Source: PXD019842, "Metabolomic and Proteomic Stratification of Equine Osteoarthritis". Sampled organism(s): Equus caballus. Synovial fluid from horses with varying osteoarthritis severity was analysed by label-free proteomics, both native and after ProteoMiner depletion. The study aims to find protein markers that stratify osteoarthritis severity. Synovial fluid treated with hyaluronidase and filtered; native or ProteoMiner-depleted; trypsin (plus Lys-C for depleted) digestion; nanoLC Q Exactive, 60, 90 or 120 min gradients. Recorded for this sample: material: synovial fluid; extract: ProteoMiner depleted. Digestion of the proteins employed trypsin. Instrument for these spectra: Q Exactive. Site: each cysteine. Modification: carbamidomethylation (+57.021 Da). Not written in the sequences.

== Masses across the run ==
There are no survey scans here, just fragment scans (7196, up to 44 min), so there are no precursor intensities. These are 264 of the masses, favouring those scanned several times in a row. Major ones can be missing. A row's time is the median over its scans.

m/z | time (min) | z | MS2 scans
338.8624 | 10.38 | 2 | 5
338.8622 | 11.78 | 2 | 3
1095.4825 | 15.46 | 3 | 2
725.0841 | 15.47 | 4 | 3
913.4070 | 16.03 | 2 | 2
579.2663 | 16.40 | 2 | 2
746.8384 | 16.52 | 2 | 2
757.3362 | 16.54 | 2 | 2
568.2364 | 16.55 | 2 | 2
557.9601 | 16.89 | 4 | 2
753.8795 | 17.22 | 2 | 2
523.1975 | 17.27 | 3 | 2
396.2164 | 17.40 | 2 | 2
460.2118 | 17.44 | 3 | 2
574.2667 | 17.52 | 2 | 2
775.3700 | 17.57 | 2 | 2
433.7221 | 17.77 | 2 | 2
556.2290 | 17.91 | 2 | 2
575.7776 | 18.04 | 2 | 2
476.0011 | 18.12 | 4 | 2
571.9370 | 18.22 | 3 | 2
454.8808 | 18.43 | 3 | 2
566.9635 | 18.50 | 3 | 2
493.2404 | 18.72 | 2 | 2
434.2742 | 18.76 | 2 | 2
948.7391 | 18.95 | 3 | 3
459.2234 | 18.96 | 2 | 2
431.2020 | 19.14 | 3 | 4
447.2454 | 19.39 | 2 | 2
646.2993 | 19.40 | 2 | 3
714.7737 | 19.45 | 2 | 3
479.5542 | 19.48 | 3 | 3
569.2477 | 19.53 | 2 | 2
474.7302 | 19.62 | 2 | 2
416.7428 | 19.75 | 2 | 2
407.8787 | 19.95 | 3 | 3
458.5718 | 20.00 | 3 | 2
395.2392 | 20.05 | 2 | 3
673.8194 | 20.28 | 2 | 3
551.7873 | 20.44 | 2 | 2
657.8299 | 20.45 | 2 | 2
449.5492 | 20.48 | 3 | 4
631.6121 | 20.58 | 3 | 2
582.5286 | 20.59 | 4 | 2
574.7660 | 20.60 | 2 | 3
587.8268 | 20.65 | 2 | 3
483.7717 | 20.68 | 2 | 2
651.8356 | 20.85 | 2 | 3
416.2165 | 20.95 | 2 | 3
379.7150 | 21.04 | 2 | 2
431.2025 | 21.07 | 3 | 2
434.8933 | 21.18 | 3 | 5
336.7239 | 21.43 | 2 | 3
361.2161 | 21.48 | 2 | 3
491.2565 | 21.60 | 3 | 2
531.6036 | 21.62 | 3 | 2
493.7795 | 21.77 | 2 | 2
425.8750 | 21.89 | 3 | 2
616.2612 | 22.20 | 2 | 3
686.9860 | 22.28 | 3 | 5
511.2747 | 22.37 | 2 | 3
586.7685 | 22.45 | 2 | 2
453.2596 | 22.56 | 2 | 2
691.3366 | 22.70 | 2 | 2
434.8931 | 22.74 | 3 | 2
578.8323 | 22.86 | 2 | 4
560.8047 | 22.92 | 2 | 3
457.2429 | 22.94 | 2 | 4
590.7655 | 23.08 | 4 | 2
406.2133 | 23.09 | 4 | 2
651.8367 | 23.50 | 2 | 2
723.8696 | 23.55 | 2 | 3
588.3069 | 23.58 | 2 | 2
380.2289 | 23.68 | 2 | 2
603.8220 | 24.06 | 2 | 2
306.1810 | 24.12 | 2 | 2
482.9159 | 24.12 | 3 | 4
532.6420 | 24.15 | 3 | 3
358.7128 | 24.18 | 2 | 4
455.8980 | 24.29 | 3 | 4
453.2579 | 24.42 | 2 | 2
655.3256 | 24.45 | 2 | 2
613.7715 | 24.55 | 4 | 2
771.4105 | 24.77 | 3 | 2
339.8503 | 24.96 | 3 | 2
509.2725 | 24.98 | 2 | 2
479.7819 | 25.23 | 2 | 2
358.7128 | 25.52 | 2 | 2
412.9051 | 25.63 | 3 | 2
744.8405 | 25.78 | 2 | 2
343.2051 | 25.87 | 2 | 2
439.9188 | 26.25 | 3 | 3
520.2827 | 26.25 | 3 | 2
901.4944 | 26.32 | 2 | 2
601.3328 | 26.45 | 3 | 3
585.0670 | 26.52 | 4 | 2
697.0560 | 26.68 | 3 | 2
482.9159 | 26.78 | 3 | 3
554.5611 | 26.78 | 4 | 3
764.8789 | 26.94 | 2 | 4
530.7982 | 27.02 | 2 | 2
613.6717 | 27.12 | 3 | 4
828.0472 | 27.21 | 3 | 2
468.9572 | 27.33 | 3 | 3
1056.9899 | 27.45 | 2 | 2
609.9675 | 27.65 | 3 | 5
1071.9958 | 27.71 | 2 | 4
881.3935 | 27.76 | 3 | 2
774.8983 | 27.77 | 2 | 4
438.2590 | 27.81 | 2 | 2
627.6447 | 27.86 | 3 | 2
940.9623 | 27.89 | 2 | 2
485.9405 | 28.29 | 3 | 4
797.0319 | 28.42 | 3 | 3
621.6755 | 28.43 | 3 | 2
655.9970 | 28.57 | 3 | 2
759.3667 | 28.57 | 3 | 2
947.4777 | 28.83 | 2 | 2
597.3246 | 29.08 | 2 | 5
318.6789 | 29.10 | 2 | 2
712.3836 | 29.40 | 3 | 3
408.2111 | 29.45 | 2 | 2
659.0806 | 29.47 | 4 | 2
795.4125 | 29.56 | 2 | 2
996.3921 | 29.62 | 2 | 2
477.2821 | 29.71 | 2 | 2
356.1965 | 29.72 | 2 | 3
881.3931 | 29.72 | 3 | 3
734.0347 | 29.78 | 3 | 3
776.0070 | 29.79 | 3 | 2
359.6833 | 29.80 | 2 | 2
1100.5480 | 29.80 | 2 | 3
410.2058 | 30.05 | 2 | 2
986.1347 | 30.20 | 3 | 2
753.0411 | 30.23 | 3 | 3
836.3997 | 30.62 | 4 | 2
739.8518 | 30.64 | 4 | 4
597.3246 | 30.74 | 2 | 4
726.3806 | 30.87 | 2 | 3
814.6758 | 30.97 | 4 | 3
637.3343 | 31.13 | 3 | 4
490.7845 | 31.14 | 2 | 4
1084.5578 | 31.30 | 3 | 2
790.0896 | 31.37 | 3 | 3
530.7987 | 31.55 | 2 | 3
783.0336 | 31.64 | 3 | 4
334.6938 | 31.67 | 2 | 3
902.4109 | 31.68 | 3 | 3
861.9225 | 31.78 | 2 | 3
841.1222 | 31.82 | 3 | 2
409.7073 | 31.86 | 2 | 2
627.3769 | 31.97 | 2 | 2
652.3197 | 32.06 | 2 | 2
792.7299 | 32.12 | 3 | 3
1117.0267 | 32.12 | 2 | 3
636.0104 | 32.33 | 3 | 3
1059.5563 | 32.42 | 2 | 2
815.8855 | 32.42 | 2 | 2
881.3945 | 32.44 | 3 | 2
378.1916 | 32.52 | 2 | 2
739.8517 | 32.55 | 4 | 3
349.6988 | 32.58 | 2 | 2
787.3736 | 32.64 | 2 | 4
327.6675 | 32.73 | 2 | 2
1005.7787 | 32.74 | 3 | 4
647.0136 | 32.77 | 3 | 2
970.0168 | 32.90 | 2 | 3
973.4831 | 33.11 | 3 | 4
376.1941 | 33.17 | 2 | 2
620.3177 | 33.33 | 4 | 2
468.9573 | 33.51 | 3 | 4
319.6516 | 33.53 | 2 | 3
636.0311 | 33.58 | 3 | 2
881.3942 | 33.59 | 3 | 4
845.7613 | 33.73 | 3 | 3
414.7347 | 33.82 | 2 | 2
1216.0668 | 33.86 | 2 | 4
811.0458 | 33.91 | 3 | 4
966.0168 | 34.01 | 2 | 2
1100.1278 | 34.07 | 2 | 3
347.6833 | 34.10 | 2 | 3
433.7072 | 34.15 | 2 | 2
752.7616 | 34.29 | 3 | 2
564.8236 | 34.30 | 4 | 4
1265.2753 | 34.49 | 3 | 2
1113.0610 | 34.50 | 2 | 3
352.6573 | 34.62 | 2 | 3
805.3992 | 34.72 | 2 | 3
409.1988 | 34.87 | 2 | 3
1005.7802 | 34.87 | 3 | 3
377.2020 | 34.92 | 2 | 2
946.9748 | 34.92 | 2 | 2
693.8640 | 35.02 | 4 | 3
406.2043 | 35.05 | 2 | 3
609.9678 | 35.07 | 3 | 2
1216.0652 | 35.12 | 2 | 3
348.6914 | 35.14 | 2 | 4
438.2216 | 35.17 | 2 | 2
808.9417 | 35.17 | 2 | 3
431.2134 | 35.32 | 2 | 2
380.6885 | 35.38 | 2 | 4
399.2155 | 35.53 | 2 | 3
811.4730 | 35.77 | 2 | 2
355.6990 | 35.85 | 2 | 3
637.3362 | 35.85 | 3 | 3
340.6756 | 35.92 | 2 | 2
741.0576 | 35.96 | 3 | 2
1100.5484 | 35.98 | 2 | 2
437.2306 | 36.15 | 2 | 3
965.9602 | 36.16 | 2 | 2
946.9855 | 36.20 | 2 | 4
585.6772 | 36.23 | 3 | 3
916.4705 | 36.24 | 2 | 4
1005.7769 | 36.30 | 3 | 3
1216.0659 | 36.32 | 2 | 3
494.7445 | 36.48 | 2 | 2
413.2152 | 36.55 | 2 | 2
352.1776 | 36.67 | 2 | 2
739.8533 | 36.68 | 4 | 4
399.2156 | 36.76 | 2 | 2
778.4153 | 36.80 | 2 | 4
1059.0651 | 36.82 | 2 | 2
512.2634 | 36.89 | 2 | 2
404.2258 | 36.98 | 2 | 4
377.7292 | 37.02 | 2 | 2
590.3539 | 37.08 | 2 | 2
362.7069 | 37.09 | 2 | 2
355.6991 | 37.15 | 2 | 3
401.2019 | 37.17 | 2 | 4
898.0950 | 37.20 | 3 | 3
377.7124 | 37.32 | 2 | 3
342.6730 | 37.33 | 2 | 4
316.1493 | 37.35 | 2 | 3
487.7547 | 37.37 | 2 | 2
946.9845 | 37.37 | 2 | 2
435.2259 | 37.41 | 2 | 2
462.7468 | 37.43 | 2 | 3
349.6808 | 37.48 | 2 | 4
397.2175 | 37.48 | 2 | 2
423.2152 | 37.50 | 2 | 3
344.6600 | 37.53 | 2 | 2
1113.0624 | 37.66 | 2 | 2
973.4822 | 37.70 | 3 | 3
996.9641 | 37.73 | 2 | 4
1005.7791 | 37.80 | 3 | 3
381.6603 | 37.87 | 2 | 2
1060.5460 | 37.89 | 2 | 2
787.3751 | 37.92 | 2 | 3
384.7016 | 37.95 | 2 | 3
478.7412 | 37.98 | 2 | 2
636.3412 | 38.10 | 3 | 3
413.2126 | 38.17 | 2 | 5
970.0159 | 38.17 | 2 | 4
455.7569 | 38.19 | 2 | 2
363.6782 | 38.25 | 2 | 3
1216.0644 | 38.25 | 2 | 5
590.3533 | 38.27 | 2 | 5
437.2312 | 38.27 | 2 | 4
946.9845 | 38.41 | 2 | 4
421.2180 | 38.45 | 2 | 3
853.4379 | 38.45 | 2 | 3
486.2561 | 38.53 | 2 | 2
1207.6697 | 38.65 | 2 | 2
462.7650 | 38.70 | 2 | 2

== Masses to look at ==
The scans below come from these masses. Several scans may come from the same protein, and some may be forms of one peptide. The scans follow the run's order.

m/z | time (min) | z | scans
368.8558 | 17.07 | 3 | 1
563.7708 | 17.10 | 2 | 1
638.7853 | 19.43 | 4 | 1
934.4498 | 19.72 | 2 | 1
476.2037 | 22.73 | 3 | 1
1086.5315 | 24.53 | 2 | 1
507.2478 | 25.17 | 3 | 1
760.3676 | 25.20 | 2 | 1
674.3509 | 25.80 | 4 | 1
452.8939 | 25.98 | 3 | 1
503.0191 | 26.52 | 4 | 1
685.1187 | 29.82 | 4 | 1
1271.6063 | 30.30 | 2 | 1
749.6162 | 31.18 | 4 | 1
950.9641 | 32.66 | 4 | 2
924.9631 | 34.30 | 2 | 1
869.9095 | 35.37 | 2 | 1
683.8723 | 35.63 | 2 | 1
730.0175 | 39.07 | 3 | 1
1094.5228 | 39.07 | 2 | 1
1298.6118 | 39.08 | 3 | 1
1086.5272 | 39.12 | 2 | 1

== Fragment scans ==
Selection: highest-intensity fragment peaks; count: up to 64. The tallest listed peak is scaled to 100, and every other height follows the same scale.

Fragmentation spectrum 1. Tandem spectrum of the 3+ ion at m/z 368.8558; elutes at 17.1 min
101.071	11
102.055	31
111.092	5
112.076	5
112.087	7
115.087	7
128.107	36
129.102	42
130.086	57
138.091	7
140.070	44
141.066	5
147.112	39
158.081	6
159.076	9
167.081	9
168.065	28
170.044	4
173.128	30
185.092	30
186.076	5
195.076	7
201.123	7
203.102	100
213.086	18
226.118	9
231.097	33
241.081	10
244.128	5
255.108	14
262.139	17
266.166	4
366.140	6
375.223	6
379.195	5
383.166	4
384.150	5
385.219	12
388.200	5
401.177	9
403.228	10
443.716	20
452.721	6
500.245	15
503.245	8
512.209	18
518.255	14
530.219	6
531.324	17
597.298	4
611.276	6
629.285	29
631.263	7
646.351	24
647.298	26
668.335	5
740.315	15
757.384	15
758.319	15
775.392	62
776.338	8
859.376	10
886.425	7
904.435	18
Suggested sequence: VTEEDRLDK
Conf.: confident
Runners-up: -
Source protein: Complement C3 (C3, A0A9L0RG95)
Matched peaks:
102.055: immonium E
112.087: immonium R-NH3
129.102: y1-H2O
130.086: y1-NH3
147.112: y1
173.128: a2
201.123: b2
244.128: y2-H2O
262.139: y2
266.166: y4(2+)
375.223: y3
379.195: y6-H2O(2+)
383.166: internal-EDR-H2O
385.219: internal-DRL
388.200: y6(2+)
401.177: internal-EDR
443.716: y7-H2O(2+)
452.721: y7(2+)
500.245: internal-DRLD
503.245: y8(2+)
530.219: internal-EEDR
531.324: y4
646.351: y5
757.384: y6-H2O
775.392: y6
886.425: y7-H2O
904.435: y7

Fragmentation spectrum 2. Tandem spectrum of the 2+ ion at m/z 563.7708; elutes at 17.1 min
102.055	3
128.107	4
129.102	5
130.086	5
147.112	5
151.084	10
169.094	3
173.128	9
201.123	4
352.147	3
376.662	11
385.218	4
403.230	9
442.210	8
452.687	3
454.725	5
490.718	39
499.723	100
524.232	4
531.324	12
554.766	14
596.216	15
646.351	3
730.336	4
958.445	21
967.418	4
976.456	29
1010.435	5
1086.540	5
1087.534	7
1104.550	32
Against scan 1, this peptide measures about 21.98 Da heavier. Shared peaks include that scan's b2, y1, y4 and y5.
Suggested sequence: VTEEDRLDK with a sodium ion in place of a proton (+21.982 Da); the site is not settled
Conf.: fairly confident
Runners-up: -
Source protein: Complement C3 (C3, A0A9L0RG95)
Matched peaks:
102.055: immonium E
129.102: y1-H2O
130.086: y1-NH3
147.112: y1
173.128: a2
201.123: b2
352.147: b3
376.662: b6(2+)
385.218: internal-DRL
490.718: b8(2+)
531.324: y4
554.766: precursor-H2O(2+)
596.216: b5
646.351: y5
1010.435: y8-NH3

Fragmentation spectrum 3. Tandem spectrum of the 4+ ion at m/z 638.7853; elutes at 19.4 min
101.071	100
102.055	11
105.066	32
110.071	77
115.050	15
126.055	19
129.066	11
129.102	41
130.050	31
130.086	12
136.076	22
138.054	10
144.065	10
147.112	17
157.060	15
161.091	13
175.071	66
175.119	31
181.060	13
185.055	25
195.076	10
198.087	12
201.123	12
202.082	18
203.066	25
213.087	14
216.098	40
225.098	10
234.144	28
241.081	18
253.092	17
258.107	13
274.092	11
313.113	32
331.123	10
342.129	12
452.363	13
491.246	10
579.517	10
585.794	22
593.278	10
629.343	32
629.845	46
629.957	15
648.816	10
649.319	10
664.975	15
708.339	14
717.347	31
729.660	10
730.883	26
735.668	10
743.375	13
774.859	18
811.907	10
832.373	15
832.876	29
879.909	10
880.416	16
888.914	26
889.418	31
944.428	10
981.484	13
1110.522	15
Suggested sequence: DSQETSQLDDHSVETHSREHSK
Conf.: confident
Runners-up: -
Source protein: Secreted phosphoprotein 1 (SPP1, F7AYC1)
Matched peaks:
101.071: immonium Q
102.055: immonium E
110.071: immonium H
129.102: y1-H2O
130.086: y1-NH3
147.112: y1
175.071: a2
185.055: b2-H2O
203.066: b2
234.144: y2
313.113: b3-H2O
331.123: b3
491.246: y8(2+)
648.816: y11(2+)
649.319: y11(2+) isotope
708.339: y12-H2O(2+)
717.347: y12(2+)
743.375: y6
774.859: y13(2+)
832.373: y14(2+)
832.876: y14(2+) isotope
879.909: y15-H2O(2+)
880.416: y15-H2O(2+) isotope
888.914: y15(2+)
889.418: y15(2+) isotope
944.428: y16-NH3(2+)
981.484: y8
1110.522: y9

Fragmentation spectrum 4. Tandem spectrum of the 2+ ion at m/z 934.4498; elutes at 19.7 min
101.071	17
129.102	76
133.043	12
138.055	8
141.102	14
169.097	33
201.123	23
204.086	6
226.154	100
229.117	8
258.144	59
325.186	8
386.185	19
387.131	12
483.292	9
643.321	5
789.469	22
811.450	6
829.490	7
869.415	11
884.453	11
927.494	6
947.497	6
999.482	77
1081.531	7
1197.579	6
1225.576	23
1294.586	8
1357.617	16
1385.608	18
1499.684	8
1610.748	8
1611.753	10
Suggested sequence: DLQTAQRADPECPKPAA
Conf.: fairly confident
Runners-up: -
Source protein: Complement C3 (C3, A0A9L0RG95)
Matched peaks:
101.071: immonium Q
133.043: immonium C(cam)
201.123: a2
229.117: b2
258.144: y3
386.185: internal-CPK
387.131: internal-PEC
483.292: y5
643.321: y6
869.415: y8
884.453: b8
999.482: b9
1197.579: a11
1225.576: b11
1357.617: a12
1385.608: b12
1610.748: b14
1611.753: b14 isotope

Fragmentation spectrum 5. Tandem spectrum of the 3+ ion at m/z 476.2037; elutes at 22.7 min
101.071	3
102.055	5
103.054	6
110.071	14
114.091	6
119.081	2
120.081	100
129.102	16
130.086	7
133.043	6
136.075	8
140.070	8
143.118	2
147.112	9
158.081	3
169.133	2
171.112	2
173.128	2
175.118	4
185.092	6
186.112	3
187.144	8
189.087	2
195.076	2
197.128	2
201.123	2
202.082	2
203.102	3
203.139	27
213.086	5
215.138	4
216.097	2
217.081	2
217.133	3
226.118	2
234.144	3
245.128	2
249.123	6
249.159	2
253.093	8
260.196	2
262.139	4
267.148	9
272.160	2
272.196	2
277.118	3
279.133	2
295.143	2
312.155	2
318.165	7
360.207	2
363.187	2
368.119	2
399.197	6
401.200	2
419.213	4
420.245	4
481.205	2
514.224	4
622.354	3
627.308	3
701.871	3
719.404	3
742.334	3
Suggested sequence: FFETCDLDHDK
Conf.: confident
Runners-up: -
Source protein: SPARC (SPARC, F7APH4)
Matched peaks:
102.055: immonium E
110.071: immonium H
120.081: immonium F
129.102: y1-H2O
130.086: y1-NH3
133.043: immonium C(cam)
147.112: y1
249.123: internal-FE-CO
253.093: internal-DH
262.139: y2
267.148: a2
277.118: internal-FE
295.143: b2
368.119: internal-DHD
399.197: y3
481.205: internal-DLDH
514.224: y4
627.308: y5
742.334: y6

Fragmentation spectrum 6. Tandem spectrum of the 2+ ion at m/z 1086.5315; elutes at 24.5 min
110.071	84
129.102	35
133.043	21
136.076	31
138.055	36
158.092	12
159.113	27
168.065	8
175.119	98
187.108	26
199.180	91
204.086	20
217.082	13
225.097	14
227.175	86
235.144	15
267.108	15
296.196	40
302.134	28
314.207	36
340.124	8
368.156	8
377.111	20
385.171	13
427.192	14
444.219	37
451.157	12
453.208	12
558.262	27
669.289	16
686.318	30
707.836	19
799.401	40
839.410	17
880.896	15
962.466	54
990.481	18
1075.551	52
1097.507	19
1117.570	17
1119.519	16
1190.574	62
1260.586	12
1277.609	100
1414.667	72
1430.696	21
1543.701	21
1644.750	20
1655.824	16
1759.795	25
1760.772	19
Suggested sequence: LISVDTEHSDIYLQNGPDR
Conf.: confident
Runners-up: -
Source protein: Ceruloplasmin (CP, F6PQ46)
Matched peaks:
110.071: immonium H
136.076: immonium Y
158.092: y1-NH3
159.113: internal-SV-CO
175.119: y1
187.108: internal-SV
199.180: a2
217.082: internal-DT
225.097: internal-HS
227.175: b2
267.108: internal-EH
296.196: b3-H2O
302.134: internal-SVD
314.207: b3
340.124: internal-HSD
368.156: internal-TEH
427.192: y4-NH3
444.219: y4
453.208: internal-HSDI
558.262: y5
669.289: y6-NH3
686.318: y6
707.836: y12(2+)
799.401: y7
962.466: y8
1075.551: y9
1097.507: b10
1190.574: y10
1260.586: y11-NH3
1277.609: y11
1414.667: y12
1543.701: y13
1644.750: y14
1759.795: y15

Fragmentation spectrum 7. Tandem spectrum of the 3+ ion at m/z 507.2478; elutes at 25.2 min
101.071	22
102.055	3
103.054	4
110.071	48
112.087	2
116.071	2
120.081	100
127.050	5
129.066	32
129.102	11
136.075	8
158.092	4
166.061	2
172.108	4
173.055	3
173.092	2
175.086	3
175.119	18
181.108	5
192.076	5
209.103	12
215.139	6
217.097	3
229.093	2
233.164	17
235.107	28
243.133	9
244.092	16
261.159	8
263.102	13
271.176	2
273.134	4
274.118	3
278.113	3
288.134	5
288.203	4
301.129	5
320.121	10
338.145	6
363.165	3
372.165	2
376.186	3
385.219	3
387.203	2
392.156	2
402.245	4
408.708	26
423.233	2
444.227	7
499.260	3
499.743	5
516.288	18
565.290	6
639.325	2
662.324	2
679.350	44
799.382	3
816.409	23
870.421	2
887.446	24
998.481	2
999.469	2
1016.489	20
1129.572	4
Suggested sequence: AGDFLEAHYNNLR
Conf.: confident
Runners-up: -
Source protein: Complement C3 (C3, A0A9L0RG95)
Matched peaks:
101.071: a2
102.055: immonium E
110.071: immonium H
112.087: immonium R-NH3
120.081: immonium F
129.066: b2
136.075: immonium Y
158.092: y1-NH3
173.055: internal-GD
175.119: y1
181.108: internal-AH-CO
209.103: internal-AH
215.139: internal-LE-CO
229.093: internal-NN
233.164: internal-FL-CO
235.107: internal-DF-CO
243.133: internal-LE
244.092: b3
261.159: internal-FL
263.102: internal-DF
271.176: y2-NH3
273.134: internal-HY-CO
278.113: internal-YN
288.203: y2
301.129: internal-HY
320.121: internal-GDF
338.145: internal-EAH
372.165: internal-AHY
376.186: internal-DFL
385.219: y3-NH3
392.156: internal-YNN
402.245: y3
408.708: y6(2+)
444.227: y7(2+)
499.260: y4-NH3
499.743: y8-H2O(2+)
516.288: y4
565.290: y9(2+)
662.324: y5-NH3
679.350: y5
799.382: y6-NH3
816.409: y6
870.421: y7-NH3
887.446: y7
998.481: y8-H2O
999.469: y8-NH3
1016.489: y8
1129.572: y9

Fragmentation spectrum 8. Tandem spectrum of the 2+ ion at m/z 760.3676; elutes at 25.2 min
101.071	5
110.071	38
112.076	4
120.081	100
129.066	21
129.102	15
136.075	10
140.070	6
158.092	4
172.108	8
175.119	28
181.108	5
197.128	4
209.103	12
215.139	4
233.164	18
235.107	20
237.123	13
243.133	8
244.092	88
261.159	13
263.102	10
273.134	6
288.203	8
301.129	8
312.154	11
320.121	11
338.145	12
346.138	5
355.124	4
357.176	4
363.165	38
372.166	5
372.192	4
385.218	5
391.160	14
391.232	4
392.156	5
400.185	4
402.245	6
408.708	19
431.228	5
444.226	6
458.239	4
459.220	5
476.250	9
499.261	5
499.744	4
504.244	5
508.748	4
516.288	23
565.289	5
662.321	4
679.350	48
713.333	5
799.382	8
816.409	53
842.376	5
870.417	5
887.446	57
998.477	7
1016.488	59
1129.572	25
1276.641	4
Same neutral mass as scan 7, in a different charge state and at about the same time. The peaks in common include that scan's y5, y6, y6(2+), y7, y7(2+), y8, y9 and y9(2+).
Suggested sequence: AGDFLEAHYNNLR
Conf.: confident
Runners-up: -
Source protein: Complement C3 (C3, A0A9L0RG95)
Matched peaks:
101.071: a2
110.071: immonium H
120.081: immonium F
129.066: b2
136.075: immonium Y
158.092: y1-NH3
175.119: y1
181.108: internal-AH-CO
209.103: internal-AH
215.139: internal-LE-CO
233.164: internal-FL-CO
235.107: internal-DF-CO
243.133: internal-LE
244.092: b3
261.159: internal-FL
263.102: internal-DF
273.134: internal-HY-CO
288.203: y2
301.129: internal-HY
320.121: internal-GDF
338.145: internal-EAH
363.165: a4
372.166: internal-AHY
385.218: y3-NH3
391.160: b4
392.156: internal-YNN
402.245: y3
408.708: y6(2+)
444.226: y7(2+)
476.250: a5
499.261: y4-NH3
499.744: y8-H2O(2+)
504.244: b5
508.748: y8(2+)
516.288: y4
565.289: y9(2+)
662.321: y5-NH3
679.350: y5
799.382: y6-NH3
816.409: y6
870.417: y7-NH3
887.446: y7
998.477: y8-H2O
1016.488: y8
1129.572: y9
1276.641: y10

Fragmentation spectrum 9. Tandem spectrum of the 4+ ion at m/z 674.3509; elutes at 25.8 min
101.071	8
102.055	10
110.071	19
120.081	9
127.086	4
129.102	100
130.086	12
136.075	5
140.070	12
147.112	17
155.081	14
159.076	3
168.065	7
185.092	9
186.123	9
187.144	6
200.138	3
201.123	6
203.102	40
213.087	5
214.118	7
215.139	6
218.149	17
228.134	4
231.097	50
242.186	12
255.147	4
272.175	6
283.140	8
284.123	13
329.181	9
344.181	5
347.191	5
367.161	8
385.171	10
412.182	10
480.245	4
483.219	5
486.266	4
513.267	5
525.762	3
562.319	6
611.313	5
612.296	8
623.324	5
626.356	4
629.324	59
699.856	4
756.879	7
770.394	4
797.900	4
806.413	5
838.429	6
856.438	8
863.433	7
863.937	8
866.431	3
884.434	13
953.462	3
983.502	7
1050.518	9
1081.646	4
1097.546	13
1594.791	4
Suggested sequence: TELKPGETLNVNFHLRTDPGQEAK
Conf.: confident
Runners-up: -
Source protein: Complement C3 (C3, A0A9L0RG95)
Matched peaks:
101.071: immonium Q
102.055: immonium E
110.071: immonium H
120.081: immonium F
127.086: internal-PG-CO
129.102: y1-H2O
130.086: y1-NH3
147.112: y1
155.081: internal-PG
186.123: internal-NV-CO
187.144: internal-TL-CO
200.138: y2-H2O
201.123: y2-NH3
203.102: a2
213.087: b2-H2O
214.118: internal-NV
215.139: internal-TL
218.149: y2
228.134: internal-LN
231.097: b2
242.186: internal-LK
283.140: internal-PGQ
284.123: internal-PGE
329.181: y3-H2O
344.181: b3
347.191: y3
385.171: internal-PGET
412.182: internal-PGQE
483.219: internal-PGQEA
486.266: internal-LRTD
611.313: y6-H2O
612.296: y6-NH3
629.324: y6
699.856: y12(2+)
756.879: y13(2+)
797.900: y14-NH3(2+)
806.413: y14(2+)
838.429: b8-H2O
856.438: b8
863.433: y15(2+)
863.937: y15(2+) isotope
1097.546: y10-NH3
1594.791: y14-NH3

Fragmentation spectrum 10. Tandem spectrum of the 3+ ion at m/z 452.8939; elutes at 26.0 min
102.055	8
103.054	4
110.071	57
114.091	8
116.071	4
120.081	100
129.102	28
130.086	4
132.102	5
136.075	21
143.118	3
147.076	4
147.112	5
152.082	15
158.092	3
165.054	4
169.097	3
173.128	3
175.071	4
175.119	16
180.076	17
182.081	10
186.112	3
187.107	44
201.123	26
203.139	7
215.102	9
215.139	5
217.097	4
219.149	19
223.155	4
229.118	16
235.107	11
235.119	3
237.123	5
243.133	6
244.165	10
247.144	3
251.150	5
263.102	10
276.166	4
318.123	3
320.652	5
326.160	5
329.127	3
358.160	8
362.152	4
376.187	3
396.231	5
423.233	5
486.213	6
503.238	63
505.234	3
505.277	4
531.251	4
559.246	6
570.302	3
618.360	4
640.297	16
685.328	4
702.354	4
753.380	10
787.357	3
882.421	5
Suggested sequence: VFDLELHPACR
Conf.: confident
Runners-up: -
Source protein: Procollagen C-endopeptidase enhancer (PCOLCE, F6WZ69)
Matched peaks:
102.055: immonium E
110.071: immonium H
120.081: immonium F
158.092: y1-NH3
169.097: internal-PA
175.119: y1
201.123: internal-DL-CO
215.139: internal-LE-CO
219.149: a2
223.155: internal-LH-CO
229.118: internal-DL
235.107: internal-FD-CO
235.119: internal-HP
243.133: internal-LE
247.144: b2
251.150: internal-LH
263.102: internal-FD
318.123: y2-NH3
320.652: y5(2+)
329.127: internal-PAC
358.160: internal-DLE
376.187: internal-FDL
486.213: y4-NH3
503.238: y4
640.297: y5
753.380: y6
882.421: y7

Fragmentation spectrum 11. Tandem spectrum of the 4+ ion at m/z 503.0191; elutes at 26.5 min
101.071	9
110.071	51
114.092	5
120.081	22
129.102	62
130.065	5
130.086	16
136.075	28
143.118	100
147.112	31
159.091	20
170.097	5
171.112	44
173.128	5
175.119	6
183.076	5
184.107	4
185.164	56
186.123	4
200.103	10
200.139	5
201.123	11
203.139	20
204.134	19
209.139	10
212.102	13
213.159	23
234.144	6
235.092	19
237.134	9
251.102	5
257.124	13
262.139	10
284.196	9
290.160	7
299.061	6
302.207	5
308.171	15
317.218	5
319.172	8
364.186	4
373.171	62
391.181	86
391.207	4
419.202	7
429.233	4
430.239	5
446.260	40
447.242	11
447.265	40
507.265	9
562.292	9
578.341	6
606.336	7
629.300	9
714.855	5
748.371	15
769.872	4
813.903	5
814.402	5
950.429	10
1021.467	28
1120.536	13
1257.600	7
Suggested sequence: AVLVAQGLHVASDWDSRGK
Conf.: confident
Runners-up: -
Source protein: Secreted phosphoprotein 1 (SPP1, F7AYC1)
Matched peaks:
101.071: immonium Q
110.071: immonium H
129.102: y1-H2O
130.086: y1-NH3
143.118: a2
147.112: y1
159.091: immonium W
171.112: b2
186.123: y2-H2O
204.134: y2
257.124: internal-AQG
284.196: b3
308.171: internal-GLH
373.171: internal-VASD
430.239: y4-NH3
447.265: y4
562.292: y5
629.300: y11(2+)
748.371: y6
769.872: y14-NH3(2+)
813.903: y15(2+)
814.402: y15(2+) isotope
950.429: y8
1021.467: y9
1120.536: y10
1257.600: y11

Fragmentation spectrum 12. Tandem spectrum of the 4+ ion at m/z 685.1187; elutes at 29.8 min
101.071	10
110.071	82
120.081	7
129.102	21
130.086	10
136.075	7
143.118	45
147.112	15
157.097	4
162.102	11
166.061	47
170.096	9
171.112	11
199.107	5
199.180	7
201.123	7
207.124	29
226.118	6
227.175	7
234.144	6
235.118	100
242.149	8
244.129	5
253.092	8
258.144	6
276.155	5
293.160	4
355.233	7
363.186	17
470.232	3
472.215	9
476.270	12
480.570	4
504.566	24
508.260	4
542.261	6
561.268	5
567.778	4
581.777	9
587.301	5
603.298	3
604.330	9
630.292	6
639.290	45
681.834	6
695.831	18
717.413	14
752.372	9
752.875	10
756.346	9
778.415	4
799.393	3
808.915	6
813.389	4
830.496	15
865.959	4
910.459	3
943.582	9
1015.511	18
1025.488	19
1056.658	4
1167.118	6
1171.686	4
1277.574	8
Suggested sequence: AVPHPESRPETIDHDLLLLQLSEK
Conf.: confident
Runners-up: -
Source protein: Complement factor D (A0A3Q2LBP6)
Matched peaks:
101.071: immonium Q
110.071: immonium H
129.102: y1-H2O
130.086: y1-NH3
143.118: a2
147.112: y1
171.112: b2
258.144: y2-H2O
276.155: y2
355.233: internal-LLQ
363.186: y3
470.232: internal-PESR
476.270: y4
542.261: b10-NH3(2+)
561.268: b15(3+)
587.301: y5-NH3
604.330: y5
717.413: y6
778.415: y20(3+)
830.496: y7
943.582: y8
1056.658: y9
1167.118: y20(2+)
1171.686: y10

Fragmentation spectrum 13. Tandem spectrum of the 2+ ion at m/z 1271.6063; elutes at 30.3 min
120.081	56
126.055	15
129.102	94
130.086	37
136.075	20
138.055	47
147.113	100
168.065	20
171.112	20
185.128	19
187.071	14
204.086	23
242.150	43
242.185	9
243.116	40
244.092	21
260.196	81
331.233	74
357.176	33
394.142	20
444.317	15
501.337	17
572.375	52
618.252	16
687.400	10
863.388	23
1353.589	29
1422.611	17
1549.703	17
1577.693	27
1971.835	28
Suggested sequence: ADIGCTPGSGRDYAGVFMDAGLALK
Conf.: fairly confident
Runners-up: -
Source protein: Complement C3 (C3, A0A9L0RG95)
Matched peaks:
120.081: immonium F
129.102: y1-H2O
130.086: y1-NH3
136.075: immonium Y
147.113: y1
171.112: internal-IG
185.128: internal-LA
187.071: b2
242.150: internal-AGL
242.185: y2-H2O
244.092: internal-DAG
260.196: y2
331.233: y3
357.176: b4
394.142: internal-FMD
444.317: y4
501.337: y5
572.375: y6
618.252: b6
687.400: y7
1549.703: a16
1577.693: b16

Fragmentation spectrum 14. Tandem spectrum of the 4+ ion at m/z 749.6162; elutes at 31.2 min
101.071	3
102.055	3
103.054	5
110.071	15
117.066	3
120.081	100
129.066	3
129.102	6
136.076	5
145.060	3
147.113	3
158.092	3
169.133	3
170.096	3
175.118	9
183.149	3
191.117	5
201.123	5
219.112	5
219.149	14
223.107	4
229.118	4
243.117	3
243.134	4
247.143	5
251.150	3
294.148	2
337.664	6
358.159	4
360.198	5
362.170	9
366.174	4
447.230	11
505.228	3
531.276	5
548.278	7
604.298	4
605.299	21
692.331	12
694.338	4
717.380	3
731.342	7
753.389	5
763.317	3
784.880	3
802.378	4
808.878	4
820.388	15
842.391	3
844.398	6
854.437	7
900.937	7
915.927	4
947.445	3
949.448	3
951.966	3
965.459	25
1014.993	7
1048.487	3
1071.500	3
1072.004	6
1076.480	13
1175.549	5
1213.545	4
Suggested sequence: VFDLELHPACRYDALEVFAGSGTSGQR
Conf.: confident
Runners-up: -
Source protein: Procollagen C-endopeptidase enhancer (PCOLCE, F6WZ69)
Matched peaks:
101.071: immonium Q
102.055: immonium E
110.071: immonium H
117.066: internal-GS-CO
120.081: immonium F
129.066: internal-AG
136.076: immonium Y
145.060: internal-GS
158.092: y1-NH3
175.118: y1
191.117: internal-FA-CO
201.123: internal-DL-CO
219.112: internal-FA
219.149: a2
229.118: internal-DL
243.134: internal-LE
247.143: b2
251.150: internal-LH
294.148: y6-H2O(2+)
337.664: y7-H2O(2+)
358.159: internal-DLE
360.198: y3
362.170: b3
366.174: y8-H2O(2+)
447.230: y4
505.228: internal-FDLE
548.278: y5
604.298: b5
605.299: y6
692.331: y7
717.380: b6
731.342: y8-H2O
763.317: internal-PACRYD
802.378: y9-H2O
808.878: b13(2+)
820.388: y9
844.398: b14(2+)
854.437: b7
900.937: b15(2+)
949.448: y10-H2O
965.459: b16(2+)
1014.993: b17(2+)
1071.500: y20(2+)
1072.004: y20(2+) isotope

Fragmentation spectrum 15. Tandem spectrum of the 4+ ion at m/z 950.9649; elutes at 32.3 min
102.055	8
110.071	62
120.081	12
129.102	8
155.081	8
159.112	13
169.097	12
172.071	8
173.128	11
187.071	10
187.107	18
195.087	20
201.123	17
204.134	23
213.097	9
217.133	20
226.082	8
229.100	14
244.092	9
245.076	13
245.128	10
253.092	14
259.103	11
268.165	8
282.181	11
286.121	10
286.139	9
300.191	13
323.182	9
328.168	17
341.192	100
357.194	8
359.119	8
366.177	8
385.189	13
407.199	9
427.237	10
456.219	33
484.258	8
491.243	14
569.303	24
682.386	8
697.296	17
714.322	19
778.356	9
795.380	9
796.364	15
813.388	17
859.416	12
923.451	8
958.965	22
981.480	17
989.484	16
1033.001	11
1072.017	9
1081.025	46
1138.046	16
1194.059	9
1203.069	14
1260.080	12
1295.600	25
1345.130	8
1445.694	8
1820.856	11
Suggested sequence: VSNGAGPMVVSLVADENPFAQGALRSEDCFILDHGK
Conf.: confident
Runners-up: -
Source protein: Gelsolin (GSN, Q28372)
Matched peaks:
102.055: immonium E
110.071: immonium H
120.081: immonium F
129.102: y1-H2O
155.081: internal-GP
159.112: a2
169.097: b2-H2O
172.071: internal-NG
173.128: internal-SL-CO
187.071: internal-AD
187.107: b2
195.087: internal-HG
201.123: internal-SL
204.134: y2
217.133: internal-PF-CO
226.082: internal-EN-H2O
229.100: internal-PM
244.092: internal-EN
245.076: internal-DE
245.128: internal-PF
253.092: internal-DH
259.103: internal-SNG
282.181: internal-VSL-H2O
286.121: internal-GPM
286.139: internal-VAD
300.191: internal-VSL
323.182: y3-H2O
328.168: internal-PMV
341.192: y3
359.119: internal-DEN
366.177: internal-LDH
385.189: internal-GPMV
427.237: internal-PMVV
456.219: y4
569.303: y5
682.386: y6
697.296: b8-NH3
714.322: b8
796.364: b9-NH3
813.388: b9
859.416: y15(2+)
923.451: y16(2+)
958.965: y17(2+)
981.480: b11-H2O
989.484: y8
1072.017: y19-H2O(2+)
1081.025: y19(2+)
1138.046: y20(2+)
1194.059: y21-NH3(2+)
1260.080: y22(2+)
1295.600: y23(2+)
1345.130: y24(2+)

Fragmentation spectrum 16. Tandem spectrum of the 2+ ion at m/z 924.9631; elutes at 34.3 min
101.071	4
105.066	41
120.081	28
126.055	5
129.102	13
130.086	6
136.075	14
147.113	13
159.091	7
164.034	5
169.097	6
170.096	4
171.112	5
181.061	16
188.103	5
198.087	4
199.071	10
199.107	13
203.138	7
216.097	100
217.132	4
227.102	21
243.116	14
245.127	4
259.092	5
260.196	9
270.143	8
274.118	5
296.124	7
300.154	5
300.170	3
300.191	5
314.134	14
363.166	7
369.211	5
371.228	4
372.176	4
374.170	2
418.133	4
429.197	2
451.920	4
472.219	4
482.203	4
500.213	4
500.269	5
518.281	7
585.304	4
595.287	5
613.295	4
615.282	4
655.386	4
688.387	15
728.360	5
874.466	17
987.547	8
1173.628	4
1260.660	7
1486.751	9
Suggested sequence: SQFPESWLWGIEELK
Conf.: confident
Runners-up: -
Source protein: a variant or close relative of Complement C3 (C3, A0A9L0RG95)
Matched peaks:
101.071: immonium Q
120.081: immonium F
129.102: y1-H2O
130.086: y1-NH3
147.113: y1
159.091: immonium W
171.112: internal-GI
188.103: a2
198.087: b2-H2O
199.071: b2-NH3
199.107: internal-PE-CO
216.097: b2
217.132: internal-FP-CO
227.102: internal-PE
245.127: internal-FP
259.092: internal-EE
260.196: y2
274.118: internal-SW
296.124: internal-PES-H2O
300.154: internal-GIE
300.170: internal-WL
314.134: internal-PES
363.166: b3
371.228: y3-H2O
372.176: internal-IEE
374.170: internal-FPE
429.197: internal-GIEE
500.213: internal-PESW
500.269: y4-H2O
518.281: y4
613.295: internal-PESWL
688.387: y6
874.466: y7
987.547: y8
1173.628: y9
1260.660: y10
1486.751: y12

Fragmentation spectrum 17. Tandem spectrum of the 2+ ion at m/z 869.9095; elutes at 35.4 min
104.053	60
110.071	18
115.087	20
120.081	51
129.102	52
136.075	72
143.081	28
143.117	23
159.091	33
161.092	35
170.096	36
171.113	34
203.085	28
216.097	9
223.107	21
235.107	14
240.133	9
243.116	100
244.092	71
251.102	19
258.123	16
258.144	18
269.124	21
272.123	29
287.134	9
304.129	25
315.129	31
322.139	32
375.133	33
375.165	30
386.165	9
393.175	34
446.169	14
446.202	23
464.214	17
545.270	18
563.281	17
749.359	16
Suggested sequence: VASYAAWIDGVMAGDAAA
Conf.: fairly confident
Runners-up: -
Source protein: Complement factor D (A0A3Q2LBP6)
Matched peaks:
104.053: immonium M
136.075: immonium Y
143.081: y2-H2O
143.117: a2
159.091: immonium W
161.092: y2
171.113: b2
240.133: b3-H2O
244.092: internal-AGD
258.144: b3
272.123: internal-DGV
304.129: internal-ASY-H2O
315.129: internal-AGDA
322.139: internal-ASY
375.133: internal-MAGD
386.165: y5-H2O
393.175: internal-ASYA
545.270: b6-H2O
563.281: b6
749.359: b7

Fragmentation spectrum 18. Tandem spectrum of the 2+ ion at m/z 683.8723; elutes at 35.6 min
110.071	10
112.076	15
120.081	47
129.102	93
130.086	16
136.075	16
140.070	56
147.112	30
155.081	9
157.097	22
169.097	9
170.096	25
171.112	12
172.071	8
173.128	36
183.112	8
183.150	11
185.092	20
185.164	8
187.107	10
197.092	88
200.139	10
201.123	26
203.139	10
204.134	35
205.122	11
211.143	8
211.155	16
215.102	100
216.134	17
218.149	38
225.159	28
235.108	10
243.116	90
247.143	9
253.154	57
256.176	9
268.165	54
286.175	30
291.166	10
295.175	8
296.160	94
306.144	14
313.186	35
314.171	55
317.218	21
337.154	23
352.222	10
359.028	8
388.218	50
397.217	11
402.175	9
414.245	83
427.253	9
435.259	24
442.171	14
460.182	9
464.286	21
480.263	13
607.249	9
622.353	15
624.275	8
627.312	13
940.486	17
Suggested sequence: no confident match

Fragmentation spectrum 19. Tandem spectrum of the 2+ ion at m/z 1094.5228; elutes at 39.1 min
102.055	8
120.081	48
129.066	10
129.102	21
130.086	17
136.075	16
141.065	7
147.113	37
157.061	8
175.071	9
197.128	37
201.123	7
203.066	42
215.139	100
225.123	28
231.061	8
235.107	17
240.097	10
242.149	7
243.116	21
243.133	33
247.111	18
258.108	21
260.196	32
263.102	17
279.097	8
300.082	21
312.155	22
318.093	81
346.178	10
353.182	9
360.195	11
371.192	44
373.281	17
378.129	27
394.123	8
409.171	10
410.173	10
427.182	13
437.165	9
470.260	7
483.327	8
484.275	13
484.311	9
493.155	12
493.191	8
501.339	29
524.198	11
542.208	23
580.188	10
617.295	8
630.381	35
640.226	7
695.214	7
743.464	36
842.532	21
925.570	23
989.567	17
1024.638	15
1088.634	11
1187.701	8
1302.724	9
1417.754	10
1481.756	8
Suggested sequence: ELSDDFDDYVM(ox)VIEQIIK
Conf.: confident
Runners-up: -
Source protein: a variant or close relative of Complement C3 (C3, A0A9L0RG95)
Matched peaks:
102.055: a1
120.081: immonium F
129.102: y1-H2O
130.086: y1-NH3
136.075: immonium Y
147.113: y1
175.071: internal-SD-CO
201.123: internal-LS
203.066: internal-SD
215.139: a2
225.123: b2-H2O
231.061: internal-DD
235.107: internal-DF-CO
240.097: internal-EQ-H2O
242.149: internal-QI
243.133: b2
247.111: internal-VM(ox)
258.108: internal-EQ
260.196: y2
263.102: internal-DF
279.097: internal-DY
300.082: internal-SDD-H2O
312.155: b3-H2O
318.093: internal-SDD
346.178: internal-VM(ox)V
353.182: internal-IEQ-H2O
360.195: internal-M(ox)VI
371.192: internal-IEQ
373.281: y3
378.129: internal-DDF
394.123: internal-DDY
410.173: internal-YVM(ox)
427.182: b4-H2O
470.260: internal-VIEQ
483.327: y4-H2O
484.275: internal-IEQI
484.311: y4-NH3
493.155: internal-DDFD
493.191: internal-DDYV
501.339: y4
542.208: b5-H2O
630.381: y5
743.464: y6
842.532: y7
925.570: y8-CH4SO
989.567: y8
1024.638: y9-CH4SO
1088.634: y9
1187.701: y10-CH4SO
1302.724: y11-CH4SO
1417.754: y12-CH4SO
1481.756: y12

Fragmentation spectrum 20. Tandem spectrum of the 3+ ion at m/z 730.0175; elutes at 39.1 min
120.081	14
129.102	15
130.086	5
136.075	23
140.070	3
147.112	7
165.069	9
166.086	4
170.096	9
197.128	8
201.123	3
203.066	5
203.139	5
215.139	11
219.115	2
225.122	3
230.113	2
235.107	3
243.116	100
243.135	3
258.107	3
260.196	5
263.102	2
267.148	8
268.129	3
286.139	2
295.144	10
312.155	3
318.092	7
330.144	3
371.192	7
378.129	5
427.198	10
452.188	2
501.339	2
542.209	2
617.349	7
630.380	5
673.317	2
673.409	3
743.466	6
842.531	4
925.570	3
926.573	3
The same neutral mass as scan 19, at another charge and at about the same time. Shared peaks include scan 19's b2, y1, y2, y4, y5, y6 and y7.
Suggested sequence: ELSDDFDDYVM(ox)VIEQIIK
Conf.: fairly confident
Runners-up: -
Source protein: a variant or close relative of Complement C3 (C3, A0A9L0RG95)
Matched peaks:
120.081: immonium F
129.102: y1-H2O
130.086: y1-NH3
136.075: immonium Y
147.112: y1
215.139: a2
225.122: b2-H2O
243.135: b2
260.196: y2
312.155: b3-H2O
318.092: internal-SDD
371.192: internal-IEQ
378.129: internal-DDF
501.339: y4
542.209: b5-H2O
617.349: y10-H2O(2+)
630.380: y5
743.466: y6
842.531: y7
925.570: y8-CH4SO
926.573: y8-CH4SO isotope

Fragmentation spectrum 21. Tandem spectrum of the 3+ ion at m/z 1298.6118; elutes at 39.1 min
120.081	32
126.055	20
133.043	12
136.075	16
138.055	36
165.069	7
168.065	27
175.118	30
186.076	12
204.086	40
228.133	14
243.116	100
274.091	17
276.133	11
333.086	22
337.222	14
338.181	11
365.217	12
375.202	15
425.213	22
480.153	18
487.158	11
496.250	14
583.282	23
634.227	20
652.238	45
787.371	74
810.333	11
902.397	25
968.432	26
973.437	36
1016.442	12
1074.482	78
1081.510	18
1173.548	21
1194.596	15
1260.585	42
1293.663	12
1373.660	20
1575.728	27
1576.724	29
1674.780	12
Suggested sequence: FCGDTAPGPISSEGNELLVQFVSDLSVTADGFSASYR
Conf.: fairly confident
Runners-up: -
Source protein: Procollagen C-endopeptidase enhancer (PCOLCE, F6WZ69)
Matched peaks:
120.081: immonium F
133.043: immonium C(cam)
136.075: immonium Y
175.118: y1
228.133: internal-VQ
276.133: internal-QF
333.086: internal-CGD
338.181: y2
365.217: internal-PGPI
375.202: internal-VQF
425.213: y3
480.153: b4
496.250: y4
583.282: y5
634.227: b6-H2O
652.238: b6
787.371: y7
902.397: y8
973.437: y9
1016.442: b10
1074.482: y10
1173.548: y11
1260.585: y12
1373.660: y13
1575.728: y15
1576.724: y15 isotope
1674.780: y16

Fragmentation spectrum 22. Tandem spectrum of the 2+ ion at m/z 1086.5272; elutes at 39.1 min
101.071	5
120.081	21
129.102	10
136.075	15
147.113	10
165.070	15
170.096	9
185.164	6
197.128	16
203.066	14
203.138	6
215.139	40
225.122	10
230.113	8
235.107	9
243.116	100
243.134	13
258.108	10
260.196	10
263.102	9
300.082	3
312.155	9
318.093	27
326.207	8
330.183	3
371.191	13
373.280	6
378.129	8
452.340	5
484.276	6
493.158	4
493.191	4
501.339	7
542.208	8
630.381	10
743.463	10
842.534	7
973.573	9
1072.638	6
Against scan 20, this peptide measures about 15.99 Da lighter. The peaks in common include scan 20's b2, y1, y2, y4, y5, y6 and y7.
Suggested sequence: ELSDDFDDYVMVIEQIIK
Conf.: confident
Runners-up: -
Source protein: a variant or close relative of Complement C3 (C3, A0A9L0RG95)
Matched peaks:
101.071: immonium Q
120.081: immonium F
129.102: y1-H2O
136.075: immonium Y
147.113: y1
215.139: a2
225.122: b2-H2O
243.134: b2
260.196: y2
300.082: internal-SDD-H2O
312.155: b3-H2O
318.093: internal-SDD
330.183: internal-VMV
371.191: internal-IEQ
373.280: y3
378.129: internal-DDF
484.276: internal-IEQI
493.158: internal-DDFD
493.191: internal-DDYV
501.339: y4
542.208: b5-H2O
630.381: y5
743.463: y6
842.534: y7
973.573: y8
1072.638: y9

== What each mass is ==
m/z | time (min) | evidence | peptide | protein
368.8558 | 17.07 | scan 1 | VTEEDRLDK | Complement C3 (A0A9L0RG95)
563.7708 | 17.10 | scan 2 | VTEEDRLDK with a sodium ion in place of a proton (+21.982 Da) (unlocalised) | Complement C3 (A0A9L0RG95)
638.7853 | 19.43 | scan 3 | DSQETSQLDDHSVETHSREHSK | SPP1
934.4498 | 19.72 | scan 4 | DLQTAQRADPECPKPAA | Complement C3 (A0A9L0RG95)
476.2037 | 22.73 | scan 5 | FFETCDLDHDK | SPARC
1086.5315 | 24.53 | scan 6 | LISVDTEHSDIYLQNGPDR | Ceruloplasmin (F6PQ46)
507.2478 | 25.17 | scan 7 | AGDFLEAHYNNLR | Complement C3 (A0A9L0RG95)
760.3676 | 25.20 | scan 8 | AGDFLEAHYNNLR | Complement C3 (A0A9L0RG95)
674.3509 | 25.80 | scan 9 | TELKPGETLNVNFHLRTDPGQEAK | Complement C3 (A0A9L0RG95)
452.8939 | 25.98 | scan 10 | VFDLELHPACR | PCOLCE
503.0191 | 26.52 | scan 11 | AVLVAQGLHVASDWDSRGK | SPP1
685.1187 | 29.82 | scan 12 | AVPHPESRPETIDHDLLLLQLSEK | Complement factor D (A0A3Q2LBP6)
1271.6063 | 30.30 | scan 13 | ADIGCTPGSGRDYAGVFMDAGLALK | Complement C3 (A0A9L0RG95)
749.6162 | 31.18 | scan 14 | VFDLELHPACRYDALEVFAGSGTSGQR | PCOLCE
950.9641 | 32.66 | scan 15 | VSNGAGPMVVSLVADENPFAQGALRSEDCFILDHGK | GSN
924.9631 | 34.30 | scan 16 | SQFPESWLWGIEELK | a variant or close relative of Complement C3 (A0A9L0RG95)
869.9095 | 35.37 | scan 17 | VASYAAWIDGVMAGDAAA | Complement factor D (A0A3Q2LBP6)
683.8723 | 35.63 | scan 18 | unknown | -
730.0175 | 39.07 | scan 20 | ELSDDFDDYVM(ox)VIEQIIK | a variant or close relative of Complement C3 (A0A9L0RG95)
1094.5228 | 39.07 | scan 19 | ELSDDFDDYVM(ox)VIEQIIK | a variant or close relative of Complement C3 (A0A9L0RG95)
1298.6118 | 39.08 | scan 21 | FCGDTAPGPISSEGNELLVQFVSDLSVTADGFSASYR | PCOLCE
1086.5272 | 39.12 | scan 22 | ELSDDFDDYVMVIEQIIK | a variant or close relative of Complement C3 (A0A9L0RG95)

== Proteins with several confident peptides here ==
- Scans 1, 2, 4, 7, 8, 9, 13, 16, 19, 20 and 22: 7 peptides of Complement C3 (C3, A0A9L0RG95) or of its close relatives.
- Scans 3 and 11: 2 peptides of Secreted phosphoprotein 1 (SPP1, F7AYC1). These scans cover residues 203-243 of its 313 residues.
- Scans 10, 14 and 21: 3 peptides of Procollagen C-endopeptidase enhancer (PCOLCE, F6WZ69). These scans cover residues 117-143 and 271-307 of its 495 residues.
- Scans 12 and 17: 2 peptides of Complement factor D (A0A3Q2LBP6). These scans cover residues 260-283 and 402-419 of its 419 residues.